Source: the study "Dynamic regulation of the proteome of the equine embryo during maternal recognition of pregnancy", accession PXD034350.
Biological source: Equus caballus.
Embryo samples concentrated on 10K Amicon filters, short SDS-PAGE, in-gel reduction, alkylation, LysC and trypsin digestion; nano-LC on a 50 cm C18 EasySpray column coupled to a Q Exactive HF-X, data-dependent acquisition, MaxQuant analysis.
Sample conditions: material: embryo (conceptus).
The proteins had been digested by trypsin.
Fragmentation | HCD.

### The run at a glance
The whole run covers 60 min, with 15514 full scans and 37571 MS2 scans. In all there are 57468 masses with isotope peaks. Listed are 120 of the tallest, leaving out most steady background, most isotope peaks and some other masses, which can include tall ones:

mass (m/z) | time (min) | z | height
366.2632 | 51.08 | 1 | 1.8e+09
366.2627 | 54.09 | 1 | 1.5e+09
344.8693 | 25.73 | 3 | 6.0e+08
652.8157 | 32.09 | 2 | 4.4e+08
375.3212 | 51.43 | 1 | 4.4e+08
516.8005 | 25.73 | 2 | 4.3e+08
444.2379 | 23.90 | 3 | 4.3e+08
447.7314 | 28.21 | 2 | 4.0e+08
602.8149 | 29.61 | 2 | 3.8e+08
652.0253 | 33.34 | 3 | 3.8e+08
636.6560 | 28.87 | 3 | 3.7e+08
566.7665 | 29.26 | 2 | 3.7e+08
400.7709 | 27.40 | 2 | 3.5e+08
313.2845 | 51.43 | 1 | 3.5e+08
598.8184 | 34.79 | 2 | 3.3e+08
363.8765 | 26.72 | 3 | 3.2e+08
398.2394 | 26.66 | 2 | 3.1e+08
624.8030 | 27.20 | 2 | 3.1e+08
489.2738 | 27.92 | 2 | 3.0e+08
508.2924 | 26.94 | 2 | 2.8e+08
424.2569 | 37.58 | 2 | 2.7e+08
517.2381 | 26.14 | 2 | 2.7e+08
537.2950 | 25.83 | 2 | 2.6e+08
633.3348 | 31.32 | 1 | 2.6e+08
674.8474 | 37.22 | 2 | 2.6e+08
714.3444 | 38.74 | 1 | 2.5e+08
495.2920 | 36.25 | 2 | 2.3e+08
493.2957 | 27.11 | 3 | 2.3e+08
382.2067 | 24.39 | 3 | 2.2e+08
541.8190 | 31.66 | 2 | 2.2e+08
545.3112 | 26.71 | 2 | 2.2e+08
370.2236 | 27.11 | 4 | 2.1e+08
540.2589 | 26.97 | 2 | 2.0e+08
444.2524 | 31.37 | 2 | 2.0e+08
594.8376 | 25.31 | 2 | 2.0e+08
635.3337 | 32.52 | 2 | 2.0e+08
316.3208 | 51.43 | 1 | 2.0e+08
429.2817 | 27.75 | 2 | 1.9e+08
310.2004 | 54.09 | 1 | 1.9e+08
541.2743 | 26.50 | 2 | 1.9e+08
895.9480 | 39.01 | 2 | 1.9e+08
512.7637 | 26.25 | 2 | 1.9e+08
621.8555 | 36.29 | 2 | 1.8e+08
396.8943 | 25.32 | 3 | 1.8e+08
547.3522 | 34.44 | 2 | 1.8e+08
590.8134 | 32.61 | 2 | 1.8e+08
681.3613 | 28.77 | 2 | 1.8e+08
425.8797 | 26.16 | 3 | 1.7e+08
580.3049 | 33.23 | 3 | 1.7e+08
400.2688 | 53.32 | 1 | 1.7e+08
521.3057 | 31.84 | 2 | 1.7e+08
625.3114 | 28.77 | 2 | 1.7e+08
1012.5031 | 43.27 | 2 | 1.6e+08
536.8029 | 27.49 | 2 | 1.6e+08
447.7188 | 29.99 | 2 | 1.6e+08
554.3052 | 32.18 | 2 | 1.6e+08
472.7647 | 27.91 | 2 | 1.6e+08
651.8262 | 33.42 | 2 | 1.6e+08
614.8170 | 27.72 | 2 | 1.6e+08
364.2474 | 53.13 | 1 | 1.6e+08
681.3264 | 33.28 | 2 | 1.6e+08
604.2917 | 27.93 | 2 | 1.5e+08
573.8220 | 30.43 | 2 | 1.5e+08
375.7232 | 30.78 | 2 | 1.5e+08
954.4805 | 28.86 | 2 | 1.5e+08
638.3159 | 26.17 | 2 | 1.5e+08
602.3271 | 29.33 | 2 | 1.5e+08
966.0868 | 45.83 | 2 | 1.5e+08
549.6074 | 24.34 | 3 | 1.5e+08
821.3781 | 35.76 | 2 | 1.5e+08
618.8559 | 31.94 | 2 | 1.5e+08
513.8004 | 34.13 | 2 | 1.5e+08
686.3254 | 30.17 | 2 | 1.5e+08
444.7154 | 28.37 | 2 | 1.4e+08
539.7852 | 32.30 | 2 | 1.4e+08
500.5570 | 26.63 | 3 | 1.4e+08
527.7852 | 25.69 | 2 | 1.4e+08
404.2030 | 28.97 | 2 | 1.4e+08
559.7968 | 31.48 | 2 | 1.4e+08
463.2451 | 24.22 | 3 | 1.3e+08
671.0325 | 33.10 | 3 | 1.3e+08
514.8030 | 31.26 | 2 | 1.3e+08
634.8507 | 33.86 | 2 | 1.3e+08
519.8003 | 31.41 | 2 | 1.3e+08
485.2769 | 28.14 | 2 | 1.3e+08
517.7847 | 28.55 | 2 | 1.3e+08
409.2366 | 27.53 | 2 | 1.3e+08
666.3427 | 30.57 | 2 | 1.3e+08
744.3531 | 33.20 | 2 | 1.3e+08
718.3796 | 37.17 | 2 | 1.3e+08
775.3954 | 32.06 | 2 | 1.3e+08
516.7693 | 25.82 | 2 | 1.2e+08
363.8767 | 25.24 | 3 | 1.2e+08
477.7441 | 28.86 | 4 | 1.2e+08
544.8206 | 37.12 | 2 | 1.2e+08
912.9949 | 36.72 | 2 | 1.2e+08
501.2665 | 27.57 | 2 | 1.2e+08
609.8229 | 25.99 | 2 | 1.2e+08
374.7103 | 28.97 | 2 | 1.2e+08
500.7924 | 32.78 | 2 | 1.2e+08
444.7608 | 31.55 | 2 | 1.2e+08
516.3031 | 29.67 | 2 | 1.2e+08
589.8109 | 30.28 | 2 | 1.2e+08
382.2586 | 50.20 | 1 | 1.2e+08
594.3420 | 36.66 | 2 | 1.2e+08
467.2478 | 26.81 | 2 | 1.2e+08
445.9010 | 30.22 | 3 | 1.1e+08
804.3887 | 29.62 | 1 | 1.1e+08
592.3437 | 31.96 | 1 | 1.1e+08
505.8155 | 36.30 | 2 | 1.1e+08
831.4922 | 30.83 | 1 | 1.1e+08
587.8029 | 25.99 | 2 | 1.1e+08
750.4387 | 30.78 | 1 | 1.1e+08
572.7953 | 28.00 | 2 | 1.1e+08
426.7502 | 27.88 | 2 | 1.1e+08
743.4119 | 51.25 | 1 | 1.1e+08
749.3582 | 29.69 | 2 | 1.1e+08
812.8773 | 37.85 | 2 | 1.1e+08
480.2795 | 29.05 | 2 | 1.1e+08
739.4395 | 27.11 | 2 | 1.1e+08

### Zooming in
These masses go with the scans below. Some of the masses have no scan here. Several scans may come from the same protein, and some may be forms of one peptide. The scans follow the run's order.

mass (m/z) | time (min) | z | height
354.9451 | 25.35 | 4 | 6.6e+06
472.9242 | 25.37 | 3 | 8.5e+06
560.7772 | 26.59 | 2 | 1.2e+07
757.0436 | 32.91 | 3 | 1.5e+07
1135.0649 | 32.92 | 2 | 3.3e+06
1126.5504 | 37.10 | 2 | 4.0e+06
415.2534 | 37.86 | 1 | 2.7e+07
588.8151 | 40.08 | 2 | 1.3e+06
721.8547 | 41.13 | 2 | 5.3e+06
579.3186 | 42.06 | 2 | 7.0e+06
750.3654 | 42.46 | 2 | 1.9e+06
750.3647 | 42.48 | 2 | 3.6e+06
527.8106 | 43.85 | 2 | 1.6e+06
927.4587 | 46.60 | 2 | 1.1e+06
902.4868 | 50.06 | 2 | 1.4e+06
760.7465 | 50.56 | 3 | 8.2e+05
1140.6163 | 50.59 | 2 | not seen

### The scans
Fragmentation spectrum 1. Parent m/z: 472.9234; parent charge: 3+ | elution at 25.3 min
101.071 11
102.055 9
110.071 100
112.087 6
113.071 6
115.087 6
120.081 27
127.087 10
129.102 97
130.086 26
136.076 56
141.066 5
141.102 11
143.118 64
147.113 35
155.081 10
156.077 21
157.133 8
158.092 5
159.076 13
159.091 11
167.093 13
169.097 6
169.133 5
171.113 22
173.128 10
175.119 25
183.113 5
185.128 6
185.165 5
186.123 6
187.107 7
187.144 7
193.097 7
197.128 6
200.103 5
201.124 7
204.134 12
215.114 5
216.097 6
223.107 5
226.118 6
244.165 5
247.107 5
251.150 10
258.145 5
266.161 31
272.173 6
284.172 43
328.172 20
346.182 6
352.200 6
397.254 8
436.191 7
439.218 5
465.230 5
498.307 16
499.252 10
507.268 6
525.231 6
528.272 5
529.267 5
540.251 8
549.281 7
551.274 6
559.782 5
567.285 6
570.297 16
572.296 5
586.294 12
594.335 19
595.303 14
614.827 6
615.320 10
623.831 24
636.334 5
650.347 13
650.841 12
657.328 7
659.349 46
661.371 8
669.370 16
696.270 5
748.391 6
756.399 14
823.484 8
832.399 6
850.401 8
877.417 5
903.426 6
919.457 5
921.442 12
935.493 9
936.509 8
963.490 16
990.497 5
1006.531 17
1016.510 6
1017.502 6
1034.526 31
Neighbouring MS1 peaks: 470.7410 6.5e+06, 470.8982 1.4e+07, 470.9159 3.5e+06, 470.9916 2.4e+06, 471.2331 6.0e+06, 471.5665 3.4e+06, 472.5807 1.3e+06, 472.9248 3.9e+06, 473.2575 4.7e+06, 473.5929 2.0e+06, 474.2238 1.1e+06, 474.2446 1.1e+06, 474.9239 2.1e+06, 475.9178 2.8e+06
Peaks accounted for: 147.113 y1 | 284.172 y2 | 397.254 y3 | 498.307 y4 | 661.371 y5 | 748.391 y6 | 567.285 y9 2+ | 623.831 y10 2+ | 659.349 y11 2+ | 171.113 b2 | 669.370 b6 | 756.399 b7 | 919.457 b8 | 129.102 y1-H2O | 130.086 y1-NH3 | 266.161 y2-H2O | 614.827 y10-H2O 2+ | 615.320 y10-NH3 2+ | 650.347 y11-H2O 2+ | 650.841 y11-NH3 2+ | 143.118 a2 | 352.200 TLH internal | 110.071 immonium H | 112.087 immonium R-NH3 | 136.076 immonium Y
Peptide matches:
1) VALRNDSYTLHK [99%]
Protein: 26S proteasome regulatory subunit 8 (PSMC5, A0A3Q2GWC1)

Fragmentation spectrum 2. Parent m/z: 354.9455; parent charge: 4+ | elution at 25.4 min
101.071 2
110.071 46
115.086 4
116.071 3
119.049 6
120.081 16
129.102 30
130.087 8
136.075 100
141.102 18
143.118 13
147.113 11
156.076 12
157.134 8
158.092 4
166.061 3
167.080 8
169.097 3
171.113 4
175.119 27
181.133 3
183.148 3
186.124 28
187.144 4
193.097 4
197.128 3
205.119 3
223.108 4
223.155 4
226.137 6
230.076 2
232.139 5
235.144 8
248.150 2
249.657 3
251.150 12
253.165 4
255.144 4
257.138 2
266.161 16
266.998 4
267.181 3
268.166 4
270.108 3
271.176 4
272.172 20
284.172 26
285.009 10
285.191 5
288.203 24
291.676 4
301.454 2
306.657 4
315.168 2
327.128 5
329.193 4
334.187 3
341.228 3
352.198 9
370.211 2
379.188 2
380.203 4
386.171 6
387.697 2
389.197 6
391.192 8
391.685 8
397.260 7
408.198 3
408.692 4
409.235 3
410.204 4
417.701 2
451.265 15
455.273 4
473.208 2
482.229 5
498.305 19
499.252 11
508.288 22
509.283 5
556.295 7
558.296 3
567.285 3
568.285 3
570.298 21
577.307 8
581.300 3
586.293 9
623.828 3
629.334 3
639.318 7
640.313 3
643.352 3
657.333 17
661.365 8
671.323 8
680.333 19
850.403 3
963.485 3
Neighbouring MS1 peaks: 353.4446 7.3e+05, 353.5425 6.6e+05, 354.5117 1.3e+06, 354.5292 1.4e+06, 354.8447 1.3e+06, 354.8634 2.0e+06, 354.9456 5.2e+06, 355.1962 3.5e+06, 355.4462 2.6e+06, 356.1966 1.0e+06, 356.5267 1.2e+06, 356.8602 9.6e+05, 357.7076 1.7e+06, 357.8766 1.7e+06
Same neutral mass as scan 1, in a different charge state and at about the same time. The peaks in common include that scan's b2, y1, y2, y3, y4, y5, y9 2+ and y10 2+.
Peaks accounted for: 147.113 y1 | 284.172 y2 | 397.260 y3 | 498.305 y4 | 249.657 y4 2+ | 661.365 y5 | 567.285 y9 2+ | 623.828 y10 2+ | 171.113 b2 | 129.102 y1-H2O | 130.087 y1-NH3 | 266.161 y2-H2O | 643.352 y5-H2O | 558.296 b10-H2O 2+ | 143.118 a2 | 334.187 TLH-H2O internal | 341.228 ALR internal | 352.198 TLH internal | 455.273 ALRN internal | 473.208 RNDS internal | 110.071 immonium H | 136.075 immonium Y
Peptide matches:
1) VALRNDSYTLHK [99%]
Protein: 26S proteasome regulatory subunit 8 (PSMC5, A0A3Q2GWC1)

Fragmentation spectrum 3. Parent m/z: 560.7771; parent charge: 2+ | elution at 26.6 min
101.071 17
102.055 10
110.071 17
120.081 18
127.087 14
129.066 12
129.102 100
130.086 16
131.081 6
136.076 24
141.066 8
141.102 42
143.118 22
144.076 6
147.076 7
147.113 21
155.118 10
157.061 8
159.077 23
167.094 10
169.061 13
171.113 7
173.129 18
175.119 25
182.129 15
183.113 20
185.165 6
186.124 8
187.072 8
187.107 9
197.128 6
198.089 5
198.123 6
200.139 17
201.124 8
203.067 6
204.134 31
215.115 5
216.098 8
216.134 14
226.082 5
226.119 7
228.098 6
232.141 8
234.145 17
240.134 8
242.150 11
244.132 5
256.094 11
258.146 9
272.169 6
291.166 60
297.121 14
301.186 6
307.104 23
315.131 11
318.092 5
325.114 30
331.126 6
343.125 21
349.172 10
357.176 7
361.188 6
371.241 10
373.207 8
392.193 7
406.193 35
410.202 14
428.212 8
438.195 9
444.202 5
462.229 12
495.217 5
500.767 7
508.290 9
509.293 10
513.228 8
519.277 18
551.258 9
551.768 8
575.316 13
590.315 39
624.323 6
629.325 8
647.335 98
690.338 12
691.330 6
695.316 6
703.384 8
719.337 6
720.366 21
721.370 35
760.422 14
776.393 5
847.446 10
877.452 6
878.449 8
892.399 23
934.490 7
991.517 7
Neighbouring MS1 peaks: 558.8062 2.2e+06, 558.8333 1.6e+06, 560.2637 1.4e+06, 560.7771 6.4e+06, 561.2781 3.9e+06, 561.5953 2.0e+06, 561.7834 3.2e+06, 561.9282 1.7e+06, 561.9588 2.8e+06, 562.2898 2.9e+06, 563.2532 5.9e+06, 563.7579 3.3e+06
Peaks accounted for: 147.113 y1 | 234.145 y2 | 406.193 y3 | 519.277 y4 | 590.315 y5 | 647.335 y6 | 760.422 y7 | 847.446 y8 | 934.490 y9 | 991.517 y10 | 187.072 b2 | 129.102 y1-H2O | 130.086 y1-NH3 | 216.134 y2-H2O | 629.325 y6-H2O | 169.061 b2-H2O | 256.094 b3-H2O | 343.125 b4-H2O | 513.228 b6-H2O | 102.055 a1 | 159.077 a2 | 551.768 p-H2O 2+ | 240.134 SIG-H2O internal | 242.150 IGA internal | 258.146 SIG internal | 357.176 AID(+57.02) internal
Peptide matches:
1) EGSSIGAID(+57.02)SK [75%]
2) anything else [25%]
Protein: Citrate synthase (CS, F6XMS1), if the peptide is right

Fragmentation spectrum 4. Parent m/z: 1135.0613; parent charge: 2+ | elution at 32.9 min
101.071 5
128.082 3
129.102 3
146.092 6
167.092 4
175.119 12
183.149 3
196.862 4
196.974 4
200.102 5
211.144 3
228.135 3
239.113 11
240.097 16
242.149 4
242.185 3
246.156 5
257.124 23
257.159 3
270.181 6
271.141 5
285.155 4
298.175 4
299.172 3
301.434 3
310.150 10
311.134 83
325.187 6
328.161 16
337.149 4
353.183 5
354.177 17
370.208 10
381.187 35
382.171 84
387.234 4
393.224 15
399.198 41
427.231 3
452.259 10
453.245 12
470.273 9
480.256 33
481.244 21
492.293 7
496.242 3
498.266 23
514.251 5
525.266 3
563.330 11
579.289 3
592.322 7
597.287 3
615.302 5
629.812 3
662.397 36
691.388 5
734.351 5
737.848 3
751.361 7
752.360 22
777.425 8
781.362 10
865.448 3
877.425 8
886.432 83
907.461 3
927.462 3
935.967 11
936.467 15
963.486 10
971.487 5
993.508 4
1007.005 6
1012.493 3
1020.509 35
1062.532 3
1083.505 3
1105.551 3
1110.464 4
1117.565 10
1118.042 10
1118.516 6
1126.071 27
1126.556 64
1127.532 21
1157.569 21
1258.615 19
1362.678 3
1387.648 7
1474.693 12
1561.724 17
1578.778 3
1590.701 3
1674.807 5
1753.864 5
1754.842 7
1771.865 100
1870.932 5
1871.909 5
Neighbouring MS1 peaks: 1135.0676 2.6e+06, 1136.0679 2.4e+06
Peaks accounted for: 175.119 y1 | 246.156 y2 | 393.224 y3 | 492.293 y4 | 563.330 y5 | 662.397 y6 | 777.425 y7 | 963.486 y9 | 1020.509 y10 | 1157.569 y11 | 579.289 y11 2+ | 1258.615 y12 | 629.812 y12 2+ | 1387.648 y13 | 1474.693 y14 | 737.848 y14 2+ | 1561.724 y15 | 781.362 y15 2+ | 1674.807 y16 | 1771.865 y17 | 886.432 y17 2+ | 1870.932 y18 | 935.967 y18 2+ | 971.487 y19 2+ | 1007.005 y20 2+ | 257.124 b2 | 328.161 b3 | 399.198 b4 | 498.266 b5 | 1012.493 b20 2+ | 1753.864 y17-H2O | 1754.842 y17-NH3 | 877.425 y17-H2O 2+ | 927.462 y18-NH3 2+ | 239.113 b2-H2O | 240.097 b2-NH3 | 310.150 b3-H2O | 311.134 b3-NH3 | 381.187 b4-H2O | 382.171 b4-NH3 | 480.256 b5-H2O | 481.244 b5-NH3 | 865.448 b9-NH3 | 993.508 b10-H2O | 1590.701 b16-NH3 | 101.071 a1 | 470.273 a5 | 1126.556 p-NH3 2+ | 183.149 PL-CO internal | 200.102 QA internal | 211.144 PL internal | 242.149 AAV internal | 270.181 VAV internal | 271.141 QAA internal | 298.175 PLS internal | 370.208 QAAV internal | 514.251 PLSSE internal | 615.302 PLSSET internal | 936.467 y18 2+ iso1
Peptide matches:
1) QQAAVPLSSETHGGEDVAVFAR [99%]
Protein: Alkaline phosphatase (F6V551)

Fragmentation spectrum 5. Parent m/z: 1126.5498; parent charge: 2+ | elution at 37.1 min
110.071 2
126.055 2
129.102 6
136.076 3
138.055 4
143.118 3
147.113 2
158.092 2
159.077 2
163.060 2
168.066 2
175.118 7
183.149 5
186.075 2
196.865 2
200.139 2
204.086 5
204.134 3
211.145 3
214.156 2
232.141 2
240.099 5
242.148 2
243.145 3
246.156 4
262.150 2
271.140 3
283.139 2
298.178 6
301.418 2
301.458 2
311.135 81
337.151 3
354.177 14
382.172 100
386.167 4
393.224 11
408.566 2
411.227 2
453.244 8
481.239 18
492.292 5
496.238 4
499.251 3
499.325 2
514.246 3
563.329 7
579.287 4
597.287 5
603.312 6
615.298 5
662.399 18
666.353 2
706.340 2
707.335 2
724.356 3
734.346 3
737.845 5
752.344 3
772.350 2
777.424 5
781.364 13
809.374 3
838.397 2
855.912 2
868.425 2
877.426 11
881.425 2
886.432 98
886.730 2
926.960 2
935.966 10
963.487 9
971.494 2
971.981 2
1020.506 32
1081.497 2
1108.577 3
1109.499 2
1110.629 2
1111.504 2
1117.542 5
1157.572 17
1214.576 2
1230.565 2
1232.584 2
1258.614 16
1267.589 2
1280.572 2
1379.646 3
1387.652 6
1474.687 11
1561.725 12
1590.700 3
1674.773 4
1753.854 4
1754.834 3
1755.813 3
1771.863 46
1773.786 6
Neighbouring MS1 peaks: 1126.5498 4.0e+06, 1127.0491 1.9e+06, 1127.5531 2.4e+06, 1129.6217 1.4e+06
Against scan 4, this peptide measures about 17.02 Da lighter. Recurring here: scan 4's y14, y14 2+, y15, y15 2+, y17, y17 2+, y18 2+ and y19 2+. Moved by the same mass: that scan's b2 to 240.099, b3 to 311.135, b4 to 382.172, b5 to 481.239.
Peaks accounted for: 175.118 y1 | 246.156 y2 | 393.224 y3 | 492.292 y4 | 563.329 y5 | 662.399 y6 | 777.424 y7 | 963.487 y9 | 1020.506 y10 | 1157.572 y11 | 579.287 y11 2+ | 1258.614 y12 | 1387.652 y13 | 1474.687 y14 | 737.845 y14 2+ | 1561.725 y15 | 781.364 y15 2+ | 1771.863 y17 | 886.432 y17 2+ | 935.966 y18 2+ | 971.494 y19 2+ | 240.099 b2 | 311.135 b3 | 382.172 b4 | 481.239 b5 | 1232.584 b12 | 1590.700 b16 | 158.092 y1-NH3 | 1753.854 y17-H2O | 1754.834 y17-NH3 | 877.426 y17-H2O 2+ | 926.960 y18-H2O 2+ | 1214.576 b12-H2O | 283.139 a3 | 354.177 a4 | 453.244 a5 | 1117.542 p-H2O 2+ | 183.149 PL-CO internal | 211.145 PL internal | 242.148 AAV internal | 271.140 QAA internal | 298.178 PLS internal | 514.246 PLSSE internal | 615.298 PLSSET internal | 110.071 immonium H
Peptide matches:
1) (-17.03)-QQAAVPLSSETHGGEDVAVFAR [99%]
Protein: Alkaline phosphatase (F6V551)

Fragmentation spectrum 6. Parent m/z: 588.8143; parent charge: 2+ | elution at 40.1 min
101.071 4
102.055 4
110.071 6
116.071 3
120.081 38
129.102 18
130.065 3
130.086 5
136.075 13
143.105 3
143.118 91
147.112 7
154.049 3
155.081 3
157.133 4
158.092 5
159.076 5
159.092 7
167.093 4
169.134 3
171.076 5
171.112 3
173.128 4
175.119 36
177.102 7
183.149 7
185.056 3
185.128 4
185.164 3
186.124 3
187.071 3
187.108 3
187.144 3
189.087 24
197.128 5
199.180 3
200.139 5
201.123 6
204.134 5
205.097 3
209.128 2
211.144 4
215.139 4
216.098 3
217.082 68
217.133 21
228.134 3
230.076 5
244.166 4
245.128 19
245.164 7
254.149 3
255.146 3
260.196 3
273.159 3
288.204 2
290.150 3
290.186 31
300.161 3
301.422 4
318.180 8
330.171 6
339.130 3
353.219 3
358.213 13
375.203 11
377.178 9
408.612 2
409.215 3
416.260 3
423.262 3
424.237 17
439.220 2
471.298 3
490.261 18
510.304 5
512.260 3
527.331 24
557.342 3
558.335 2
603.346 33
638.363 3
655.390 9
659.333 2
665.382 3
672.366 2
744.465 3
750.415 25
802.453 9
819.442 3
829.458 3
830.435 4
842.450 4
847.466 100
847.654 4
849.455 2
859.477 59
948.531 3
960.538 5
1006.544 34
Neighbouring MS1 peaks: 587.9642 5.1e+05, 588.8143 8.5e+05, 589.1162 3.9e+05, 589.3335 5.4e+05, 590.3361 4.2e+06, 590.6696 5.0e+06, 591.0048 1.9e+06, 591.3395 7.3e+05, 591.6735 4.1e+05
Peaks accounted for: 175.119 y1 | 377.178 y3 | 490.261 y4 | 603.346 y5 | 750.415 y6 | 847.466 y7 | 424.237 y7 2+ | 217.082 b2 | 158.092 y1-NH3 | 829.458 y7-H2O | 830.435 y7-NH3 | 189.087 a2 | 358.213 IPF internal | 471.298 IPFL internal | 102.055 immonium E | 120.081 immonium F
Peptide matches:
1) SEIPFLISDR [99%]
Protein: Desmoglein 2 (DSG2, A0A3Q2ICB7)

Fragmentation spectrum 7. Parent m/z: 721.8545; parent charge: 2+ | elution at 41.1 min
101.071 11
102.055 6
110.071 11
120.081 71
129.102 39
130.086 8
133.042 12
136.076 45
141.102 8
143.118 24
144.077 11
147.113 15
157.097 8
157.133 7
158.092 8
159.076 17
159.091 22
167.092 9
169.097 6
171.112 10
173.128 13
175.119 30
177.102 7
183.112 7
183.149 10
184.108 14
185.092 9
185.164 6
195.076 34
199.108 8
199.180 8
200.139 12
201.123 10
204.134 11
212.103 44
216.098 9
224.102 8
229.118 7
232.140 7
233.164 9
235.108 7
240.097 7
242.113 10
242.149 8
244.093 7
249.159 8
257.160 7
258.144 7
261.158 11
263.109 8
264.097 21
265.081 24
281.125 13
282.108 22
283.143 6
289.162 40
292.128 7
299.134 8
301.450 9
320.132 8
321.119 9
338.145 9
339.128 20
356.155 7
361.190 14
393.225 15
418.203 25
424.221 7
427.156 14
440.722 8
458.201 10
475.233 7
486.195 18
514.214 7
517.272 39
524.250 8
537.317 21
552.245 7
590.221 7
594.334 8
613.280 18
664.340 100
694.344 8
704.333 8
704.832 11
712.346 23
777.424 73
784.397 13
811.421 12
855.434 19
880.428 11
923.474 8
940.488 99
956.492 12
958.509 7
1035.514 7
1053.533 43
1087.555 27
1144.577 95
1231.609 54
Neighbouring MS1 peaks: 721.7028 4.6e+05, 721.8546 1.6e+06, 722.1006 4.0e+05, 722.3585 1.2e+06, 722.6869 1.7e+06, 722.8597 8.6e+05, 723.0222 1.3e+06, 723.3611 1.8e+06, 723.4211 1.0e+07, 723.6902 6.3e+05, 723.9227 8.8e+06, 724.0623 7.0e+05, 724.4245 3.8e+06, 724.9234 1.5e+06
Peaks accounted for: 175.119 y1 | 232.140 y2 | 289.162 y3 | 418.203 y4 | 517.272 y5 | 664.340 y6 | 777.424 y7 | 940.488 y8 | 1087.555 y9 | 1144.577 y10 | 1231.609 y11 | 212.103 b2 | 299.134 b3 | 356.155 b4 | 158.092 y1-NH3 | 195.076 b2-NH3 | 281.125 b3-H2O | 282.108 b3-NH3 | 338.145 b4-H2O | 339.128 b4-NH3 | 486.195 b5-NH3 | 184.108 a2 | 157.097 PS-CO internal | 185.092 PS internal | 201.123 VE-CO internal | 224.102 PSG-H2O internal | 229.118 VE internal | 233.164 LF-CO internal | 242.113 PSG internal | 244.093 EGG internal | 261.158 LF internal | 292.128 SGF internal | 424.221 FYL internal | 552.245 PSGFY internal | 102.055 immonium E | 120.081 immonium F | 136.076 immonium Y
Peptide matches:
1) NPSGFYLFVEGGR [99%]
Protein: Alkaline phosphatase (F6V551)
Apparently also in the isolation window: VPADTEVVC(+57.02)AAPTAYIDFAR, charge 3, m/z 722.69; its peaks: 393.225 y3 | 613.280 b6 | 712.346 b7 | 784.397 y6 | 811.421 b8 | 855.434 y7 | 1053.533 y9

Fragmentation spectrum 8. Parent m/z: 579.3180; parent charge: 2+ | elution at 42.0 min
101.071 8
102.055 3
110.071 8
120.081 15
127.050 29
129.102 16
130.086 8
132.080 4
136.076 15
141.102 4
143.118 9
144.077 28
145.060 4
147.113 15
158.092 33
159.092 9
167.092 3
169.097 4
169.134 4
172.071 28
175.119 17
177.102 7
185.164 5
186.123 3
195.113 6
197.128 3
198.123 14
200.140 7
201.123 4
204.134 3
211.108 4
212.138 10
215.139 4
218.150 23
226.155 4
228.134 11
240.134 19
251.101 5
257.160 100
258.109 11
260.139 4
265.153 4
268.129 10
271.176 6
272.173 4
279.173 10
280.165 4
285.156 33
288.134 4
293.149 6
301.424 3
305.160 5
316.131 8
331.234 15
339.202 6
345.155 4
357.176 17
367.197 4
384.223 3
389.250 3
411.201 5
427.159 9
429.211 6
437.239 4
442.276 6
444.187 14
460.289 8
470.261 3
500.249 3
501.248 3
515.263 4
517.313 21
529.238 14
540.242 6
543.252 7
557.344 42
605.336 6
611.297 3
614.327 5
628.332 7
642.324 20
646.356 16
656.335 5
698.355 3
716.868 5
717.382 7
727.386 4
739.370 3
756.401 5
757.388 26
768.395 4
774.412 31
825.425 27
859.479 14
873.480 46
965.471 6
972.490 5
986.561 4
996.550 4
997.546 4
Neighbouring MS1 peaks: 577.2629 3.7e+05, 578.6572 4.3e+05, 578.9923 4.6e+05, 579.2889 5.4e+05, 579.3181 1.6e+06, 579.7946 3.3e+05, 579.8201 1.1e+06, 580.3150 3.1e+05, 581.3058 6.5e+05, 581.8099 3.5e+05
Peaks accounted for: 147.113 y1 | 218.150 y2 | 331.234 y3 | 517.313 y4 | 646.356 y5 | 774.412 y6 | 873.480 y7 | 986.561 y8 | 172.071 b1 | 285.156 b2 | 384.223 b3 | 129.102 y1-H2O | 130.086 y1-NH3 | 200.140 y2-H2O | 201.123 y2-NH3 | 756.401 y6-H2O | 757.388 y6-NH3 | 268.129 b2-NH3 | 367.197 b3-NH3 | 144.077 a1 | 257.160 a2 | 228.134 VQ internal | 258.109 QE internal | 288.134 EW-CO internal | 316.131 EW internal | 357.176 VQE internal | 411.201 EWL-H2O internal | 429.211 EWL internal | 444.187 QEW internal | 470.261 LVQE internal | 500.249 EWLA internal | 543.252 VQEW internal | 101.071 immonium Q | 102.055 immonium E | 159.092 immonium W
Peptide matches:
1) (+57.02)-NLVQEWLAK [85%]
2) anything else [15%]
Protein: Alkaline phosphatase (F6V551)

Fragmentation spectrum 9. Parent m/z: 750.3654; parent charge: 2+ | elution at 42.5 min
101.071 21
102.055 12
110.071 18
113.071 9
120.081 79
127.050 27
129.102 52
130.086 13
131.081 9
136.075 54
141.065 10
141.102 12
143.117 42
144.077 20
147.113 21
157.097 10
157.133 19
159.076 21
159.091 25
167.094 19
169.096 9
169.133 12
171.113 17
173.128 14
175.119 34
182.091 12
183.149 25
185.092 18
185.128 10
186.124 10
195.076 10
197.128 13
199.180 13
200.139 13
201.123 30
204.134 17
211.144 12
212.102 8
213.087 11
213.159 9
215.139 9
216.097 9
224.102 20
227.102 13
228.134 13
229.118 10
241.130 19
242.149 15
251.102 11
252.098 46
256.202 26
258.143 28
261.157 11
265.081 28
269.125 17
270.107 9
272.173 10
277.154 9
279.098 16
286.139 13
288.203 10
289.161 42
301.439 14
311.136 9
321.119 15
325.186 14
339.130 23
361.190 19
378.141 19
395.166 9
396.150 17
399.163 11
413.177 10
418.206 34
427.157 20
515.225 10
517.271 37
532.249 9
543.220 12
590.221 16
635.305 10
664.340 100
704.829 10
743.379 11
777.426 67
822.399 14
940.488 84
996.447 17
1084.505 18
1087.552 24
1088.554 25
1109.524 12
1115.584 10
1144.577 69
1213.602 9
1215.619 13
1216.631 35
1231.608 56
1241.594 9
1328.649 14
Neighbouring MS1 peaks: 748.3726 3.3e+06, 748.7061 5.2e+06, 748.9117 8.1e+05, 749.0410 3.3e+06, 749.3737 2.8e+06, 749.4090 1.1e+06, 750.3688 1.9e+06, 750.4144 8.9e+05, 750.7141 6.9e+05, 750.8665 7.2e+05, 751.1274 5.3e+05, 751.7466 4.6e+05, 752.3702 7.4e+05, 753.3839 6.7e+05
Peaks accounted for: 175.119 y1 | 289.161 y3 | 418.206 y4 | 517.271 y5 | 664.340 y6 | 777.426 y7 | 940.488 y8 | 1087.552 y9 | 1144.577 y10 | 1231.608 y11 | 1328.649 y12 | 269.125 b2 | 413.177 b4 | 1213.602 y11-H2O | 252.098 b2-NH3 | 339.130 b3-NH3 | 395.166 b4-H2O | 396.150 b4-NH3 | 543.220 b5-NH3 | 144.077 a1 | 241.130 a2 | 157.097 PS-CO internal | 185.092 PS internal | 201.123 VE-CO internal | 229.118 VE internal | 261.157 LF internal | 277.154 YL internal | 286.139 VEG internal | 102.055 immonium E | 120.081 immonium F | 136.075 immonium Y | 1088.554 y9 iso1
Peptide matches:
1) (+57.02)-NPSGFYLFVEGGR [35%]
2) anything else [65%]
Protein: Alkaline phosphatase (F6V551), if the peptide is right

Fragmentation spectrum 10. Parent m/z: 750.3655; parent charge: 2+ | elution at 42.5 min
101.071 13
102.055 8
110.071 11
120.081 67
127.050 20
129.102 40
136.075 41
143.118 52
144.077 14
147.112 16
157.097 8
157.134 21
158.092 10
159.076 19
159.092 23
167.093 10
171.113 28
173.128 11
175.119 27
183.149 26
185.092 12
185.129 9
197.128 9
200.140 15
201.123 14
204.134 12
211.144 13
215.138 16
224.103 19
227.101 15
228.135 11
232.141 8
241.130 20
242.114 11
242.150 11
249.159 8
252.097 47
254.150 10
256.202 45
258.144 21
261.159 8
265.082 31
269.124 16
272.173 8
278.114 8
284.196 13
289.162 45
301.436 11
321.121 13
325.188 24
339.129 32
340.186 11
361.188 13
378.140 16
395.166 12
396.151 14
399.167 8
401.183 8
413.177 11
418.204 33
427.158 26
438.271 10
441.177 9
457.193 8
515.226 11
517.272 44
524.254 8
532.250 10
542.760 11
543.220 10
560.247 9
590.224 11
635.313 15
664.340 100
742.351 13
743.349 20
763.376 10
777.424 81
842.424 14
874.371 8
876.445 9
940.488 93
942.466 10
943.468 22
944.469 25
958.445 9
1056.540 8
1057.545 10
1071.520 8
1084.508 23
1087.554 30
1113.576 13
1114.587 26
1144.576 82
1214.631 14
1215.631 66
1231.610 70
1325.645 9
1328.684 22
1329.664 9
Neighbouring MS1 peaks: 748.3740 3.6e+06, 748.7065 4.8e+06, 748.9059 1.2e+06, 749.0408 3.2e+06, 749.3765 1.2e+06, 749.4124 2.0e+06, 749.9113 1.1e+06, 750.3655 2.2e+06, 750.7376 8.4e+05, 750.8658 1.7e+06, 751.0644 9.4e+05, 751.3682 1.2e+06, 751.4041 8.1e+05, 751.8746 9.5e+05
Peaks accounted for: 175.119 y1 | 232.141 y2 | 289.162 y3 | 418.204 y4 | 517.272 y5 | 664.340 y6 | 777.424 y7 | 940.488 y8 | 1087.554 y9 | 1144.576 y10 | 1231.610 y11 | 269.124 b2 | 413.177 b4 | 560.247 b5 | 158.092 y1-NH3 | 252.097 b2-NH3 | 339.129 b3-NH3 | 395.166 b4-H2O | 396.151 b4-NH3 | 543.220 b5-NH3 | 144.077 a1 | 241.130 a2 | 532.250 a5 | 157.097 PS-CO internal | 185.092 PS internal | 224.103 PSG-H2O internal | 242.114 PSG internal | 261.159 LF internal | 102.055 immonium E | 120.081 immonium F | 136.075 immonium Y
Peptide matches:
1) (+57.02)-NPSGFYLFVEGGR [45%]
2) anything else [55%]
Protein: Alkaline phosphatase (F6V551), if the peptide is right

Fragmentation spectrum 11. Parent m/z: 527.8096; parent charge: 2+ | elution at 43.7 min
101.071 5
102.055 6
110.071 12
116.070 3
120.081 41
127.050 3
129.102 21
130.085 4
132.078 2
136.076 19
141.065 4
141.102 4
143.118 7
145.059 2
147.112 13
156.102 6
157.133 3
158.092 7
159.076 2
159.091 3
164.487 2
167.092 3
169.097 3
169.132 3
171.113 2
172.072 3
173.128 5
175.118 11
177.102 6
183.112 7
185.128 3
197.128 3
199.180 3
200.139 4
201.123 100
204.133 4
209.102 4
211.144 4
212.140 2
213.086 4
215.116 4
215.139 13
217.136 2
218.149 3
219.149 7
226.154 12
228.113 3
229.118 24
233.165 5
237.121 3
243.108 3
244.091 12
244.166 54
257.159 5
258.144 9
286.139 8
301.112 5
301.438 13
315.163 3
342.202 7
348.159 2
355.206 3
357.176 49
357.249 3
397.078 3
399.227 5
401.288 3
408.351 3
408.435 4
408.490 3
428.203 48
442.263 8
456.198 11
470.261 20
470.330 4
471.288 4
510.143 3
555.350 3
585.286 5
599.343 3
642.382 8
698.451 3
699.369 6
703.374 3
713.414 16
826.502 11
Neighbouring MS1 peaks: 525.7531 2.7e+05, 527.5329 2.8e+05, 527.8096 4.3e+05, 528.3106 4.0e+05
Peaks accounted for: 147.112 y1 | 244.166 y2 | 357.249 y3 | 470.330 y4 | 642.382 y5 | 713.414 y6 | 826.502 y7 | 229.118 b2 | 342.202 b3 | 585.286 b5 | 129.102 y1-H2O | 130.085 y1-NH3 | 226.154 y2-H2O | 201.123 a2 | 357.176 LAD(+57.02) internal | 470.261 ILAD(+57.02) internal
Peptide matches:
1) DILAD(+57.02)LIPK [75%]
2) anything else [25%]
Protein: Citrate synthase (CS, F6XMS1), if the peptide is right

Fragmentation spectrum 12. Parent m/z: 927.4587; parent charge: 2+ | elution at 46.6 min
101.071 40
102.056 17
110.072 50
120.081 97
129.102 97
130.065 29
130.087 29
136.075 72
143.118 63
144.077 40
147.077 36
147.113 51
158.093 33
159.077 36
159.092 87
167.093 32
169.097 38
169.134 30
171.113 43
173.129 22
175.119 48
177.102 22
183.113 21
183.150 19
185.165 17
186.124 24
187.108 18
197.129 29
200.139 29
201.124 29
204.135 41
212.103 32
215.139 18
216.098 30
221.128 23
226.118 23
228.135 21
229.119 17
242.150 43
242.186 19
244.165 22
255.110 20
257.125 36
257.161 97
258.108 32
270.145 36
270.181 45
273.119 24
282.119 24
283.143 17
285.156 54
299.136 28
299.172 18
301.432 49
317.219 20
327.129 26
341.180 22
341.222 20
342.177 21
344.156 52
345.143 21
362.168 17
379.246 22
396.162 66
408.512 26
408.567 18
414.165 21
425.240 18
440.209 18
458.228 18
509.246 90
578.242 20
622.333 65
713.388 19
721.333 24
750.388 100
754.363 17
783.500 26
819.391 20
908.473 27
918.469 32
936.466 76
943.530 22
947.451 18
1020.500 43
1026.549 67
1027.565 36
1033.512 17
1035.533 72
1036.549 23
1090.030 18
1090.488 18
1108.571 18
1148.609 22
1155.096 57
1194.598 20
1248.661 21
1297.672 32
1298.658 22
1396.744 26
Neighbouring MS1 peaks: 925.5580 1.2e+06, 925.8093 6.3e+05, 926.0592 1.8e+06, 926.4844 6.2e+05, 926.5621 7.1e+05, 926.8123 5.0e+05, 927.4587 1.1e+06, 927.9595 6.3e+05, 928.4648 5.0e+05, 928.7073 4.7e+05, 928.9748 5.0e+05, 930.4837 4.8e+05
Peaks accounted for: 147.077 y1 | 362.168 y3 | 578.242 y5 | 819.391 y7 | 918.469 y8 | 282.119 b2 | 396.162 b3 | 509.246 b4 | 622.333 b5 | 750.388 b6 | 936.466 b7 | 1035.533 b8 | 1148.609 b9 | 257.125 y2-H2O | 258.108 y2-NH3 | 344.156 y3-H2O | 345.143 y3-NH3 | 908.473 a7 | 101.071 immonium Q | 110.072 immonium H | 159.092 immonium W
Peptide matches:
1) (+57.02)-SHNILQWVLQTDSQQ [65%]
2) SH(+57.02)NILQWVLQTDSQQ [10%]
3) anything else [25%]
These differ only in where the modification sits.
Protein: Leucine-rich repeat-containing protein 59 (LRRC59, F6QIV1), if the peptide is right

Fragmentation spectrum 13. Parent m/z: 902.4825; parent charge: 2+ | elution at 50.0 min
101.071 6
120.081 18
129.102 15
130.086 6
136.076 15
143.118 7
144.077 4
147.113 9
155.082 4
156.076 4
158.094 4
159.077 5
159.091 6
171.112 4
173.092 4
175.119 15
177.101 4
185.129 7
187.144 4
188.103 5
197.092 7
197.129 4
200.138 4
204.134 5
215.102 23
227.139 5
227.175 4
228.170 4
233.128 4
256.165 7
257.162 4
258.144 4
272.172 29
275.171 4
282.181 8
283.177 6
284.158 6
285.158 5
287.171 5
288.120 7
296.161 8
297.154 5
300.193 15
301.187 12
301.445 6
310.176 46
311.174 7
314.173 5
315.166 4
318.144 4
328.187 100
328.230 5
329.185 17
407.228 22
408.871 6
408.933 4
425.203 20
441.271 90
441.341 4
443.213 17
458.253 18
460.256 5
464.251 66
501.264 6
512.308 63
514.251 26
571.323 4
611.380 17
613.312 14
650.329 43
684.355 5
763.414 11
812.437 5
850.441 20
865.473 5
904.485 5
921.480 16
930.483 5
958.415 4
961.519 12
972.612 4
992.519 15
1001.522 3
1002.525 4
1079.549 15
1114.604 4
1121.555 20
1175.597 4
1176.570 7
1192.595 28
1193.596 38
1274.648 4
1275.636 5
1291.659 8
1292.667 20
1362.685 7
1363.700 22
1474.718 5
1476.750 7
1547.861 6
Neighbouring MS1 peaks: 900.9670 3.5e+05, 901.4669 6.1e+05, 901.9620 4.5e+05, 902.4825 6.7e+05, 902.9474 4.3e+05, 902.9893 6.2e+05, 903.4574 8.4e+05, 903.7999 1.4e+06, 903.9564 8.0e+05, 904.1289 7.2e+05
Peaks accounted for: 147.113 y1 | 310.176 y2 | 407.228 y3 | 464.251 y4 | 650.329 y5 | 763.414 y6 | 850.441 y7 | 921.480 y8 | 992.519 y9 | 1079.549 y10 | 1193.596 y11 | 1292.667 y12 | 1363.700 y13 | 215.102 b2 | 328.187 b3 | 441.271 b4 | 512.308 b5 | 611.380 b6 | 129.102 y1-H2O | 130.086 y1-NH3 | 1176.570 y11-NH3 | 1274.648 y12-H2O | 1275.636 y12-NH3 | 197.092 b2-H2O | 865.473 b9-H2O | 300.193 a3 | 143.118 AV-CO internal | 155.082 GP internal | 159.077 SA internal | 171.112 AV internal | 185.129 LA internal | 227.175 LL internal | 285.158 AVN internal | 318.144 GPY internal | 136.076 immonium Y | 159.091 immonium W
Peptide matches:
1) (+42.01)-ATLLAVNSAASLWGPYK [99%]
Protein: Nucleoporin 205 (NUP205, A0A3Q2KNY0)

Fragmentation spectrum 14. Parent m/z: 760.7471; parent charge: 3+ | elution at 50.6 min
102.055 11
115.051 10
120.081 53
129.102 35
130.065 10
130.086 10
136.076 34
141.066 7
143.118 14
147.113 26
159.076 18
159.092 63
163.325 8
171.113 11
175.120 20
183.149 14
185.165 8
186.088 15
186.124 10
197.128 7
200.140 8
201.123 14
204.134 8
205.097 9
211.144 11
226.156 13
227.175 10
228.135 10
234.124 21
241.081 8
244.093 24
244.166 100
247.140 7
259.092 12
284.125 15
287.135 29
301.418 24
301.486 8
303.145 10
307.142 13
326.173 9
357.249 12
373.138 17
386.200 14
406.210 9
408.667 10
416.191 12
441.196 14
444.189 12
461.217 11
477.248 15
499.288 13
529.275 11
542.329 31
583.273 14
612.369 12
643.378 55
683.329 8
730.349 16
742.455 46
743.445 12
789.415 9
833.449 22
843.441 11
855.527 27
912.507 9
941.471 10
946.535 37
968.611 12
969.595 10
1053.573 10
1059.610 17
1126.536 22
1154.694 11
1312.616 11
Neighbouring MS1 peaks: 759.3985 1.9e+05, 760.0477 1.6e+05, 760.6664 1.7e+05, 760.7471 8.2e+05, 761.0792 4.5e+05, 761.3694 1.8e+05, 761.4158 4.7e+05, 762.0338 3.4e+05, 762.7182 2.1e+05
Peaks accounted for: 147.113 y1 | 244.166 y2 | 357.249 y3 | 542.329 y5 | 643.378 y6 | 742.455 y7 | 855.527 y8 | 968.611 y9 | 1154.694 y10 | 115.051 b2 | 244.093 b3 | 373.138 b4 | 583.273 b6 | 1126.536 b11 | 1312.616 b12 | 129.102 y1-H2O | 130.086 y1-NH3 | 226.156 y2-H2O | 141.066 TG-H2O internal | 143.118 GL-CO internal | 159.076 TG internal | 171.113 GL internal | 183.149 PL-CO internal | 186.088 GQ internal | 201.123 VT internal | 211.144 PL internal | 227.175 LL internal | 241.081 EE-H2O internal | 259.092 EE internal | 284.125 PEG internal | 287.135 TGQ internal | 386.200 VTGQ internal | 102.055 immonium E | 120.081 immonium F | 159.092 immonium W
Peptide matches:
1) GGEEPLPEGLFWLLVTGQIPK [99%]
Protein: Citrate synthase (CS, F6XMS1)

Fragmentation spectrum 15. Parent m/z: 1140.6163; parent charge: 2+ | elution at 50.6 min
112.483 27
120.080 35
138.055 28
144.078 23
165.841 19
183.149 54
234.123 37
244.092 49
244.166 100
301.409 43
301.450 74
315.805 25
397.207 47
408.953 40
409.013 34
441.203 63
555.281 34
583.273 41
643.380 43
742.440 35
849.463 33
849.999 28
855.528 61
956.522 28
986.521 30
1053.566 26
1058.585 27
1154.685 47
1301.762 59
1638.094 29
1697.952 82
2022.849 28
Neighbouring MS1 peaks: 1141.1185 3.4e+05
Same neutral mass as scan 14, at another charge and at about the same time. The peaks in common include scan 14's b3, b6, y2, y6, y7, y8 and y10.
Peaks accounted for: 244.166 y2 | 643.380 y6 | 742.440 y7 | 855.528 y8 | 1154.685 y10 | 1301.762 y11 | 1697.952 y15 | 244.092 b3 | 583.273 b6 | 397.207 LPEG internal | 120.080 immonium F
Peptide matches:
1) GGEEPLPEGLFWLLVTGQIPK [90%]
Protein: Citrate synthase (CS, F6XMS1)

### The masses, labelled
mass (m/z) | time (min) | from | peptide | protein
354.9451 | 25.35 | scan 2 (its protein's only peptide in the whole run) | VALRNDSYTLHK | PSMC5 (rests on one peptide)
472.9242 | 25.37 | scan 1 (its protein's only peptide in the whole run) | VALRNDSYTLHK | PSMC5 (rests on one peptide)
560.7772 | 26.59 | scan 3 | EGSSIGAID(+57.02)SK (uncertain) | Citrate synthase (F6XMS1), if the peptide is right
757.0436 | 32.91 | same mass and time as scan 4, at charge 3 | QQAAVPLSSETHGGEDVAVFAR | Alkaline phosphatase (F6V551)
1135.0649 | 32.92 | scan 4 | QQAAVPLSSETHGGEDVAVFAR | Alkaline phosphatase (F6V551)
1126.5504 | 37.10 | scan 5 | (-17.03)-QQAAVPLSSETHGGEDVAVFAR | Alkaline phosphatase (F6V551)
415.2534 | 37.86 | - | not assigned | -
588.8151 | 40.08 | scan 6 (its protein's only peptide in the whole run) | SEIPFLISDR | DSG2 (rests on one peptide)
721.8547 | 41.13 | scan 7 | NPSGFYLFVEGGR | Alkaline phosphatase (F6V551)
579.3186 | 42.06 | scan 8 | (+57.02)-NLVQEWLAK | Alkaline phosphatase (F6V551)
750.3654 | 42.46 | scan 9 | (+57.02)-NPSGFYLFVEGGR (only a guess) | Alkaline phosphatase (F6V551), if the peptide is right
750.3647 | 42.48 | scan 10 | (+57.02)-NPSGFYLFVEGGR (only a guess) | Alkaline phosphatase (F6V551), if the peptide is right
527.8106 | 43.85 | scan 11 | DILAD(+57.02)LIPK (uncertain) | Citrate synthase (F6XMS1), if the peptide is right
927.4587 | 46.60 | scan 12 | (+57.02)-SHNILQWVLQTDSQQ (uncertain) | LRRC59, if the peptide is right
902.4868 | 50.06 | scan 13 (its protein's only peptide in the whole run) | (+42.01)-ATLLAVNSAASLWGPYK | NUP205 (rests on one peptide)
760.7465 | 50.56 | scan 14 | GGEEPLPEGLFWLLVTGQIPK | Citrate synthase (F6XMS1)
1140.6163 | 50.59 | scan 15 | GGEEPLPEGLFWLLVTGQIPK | Citrate synthase (F6XMS1)

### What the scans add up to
- Scans 4, 5, 7 and 8: 3 peptides of Alkaline phosphatase (F6V551). These scans cover residues 308-316, 378-390 and 497-518 of its 596 residues. Scans 9 and 10 may belong here too.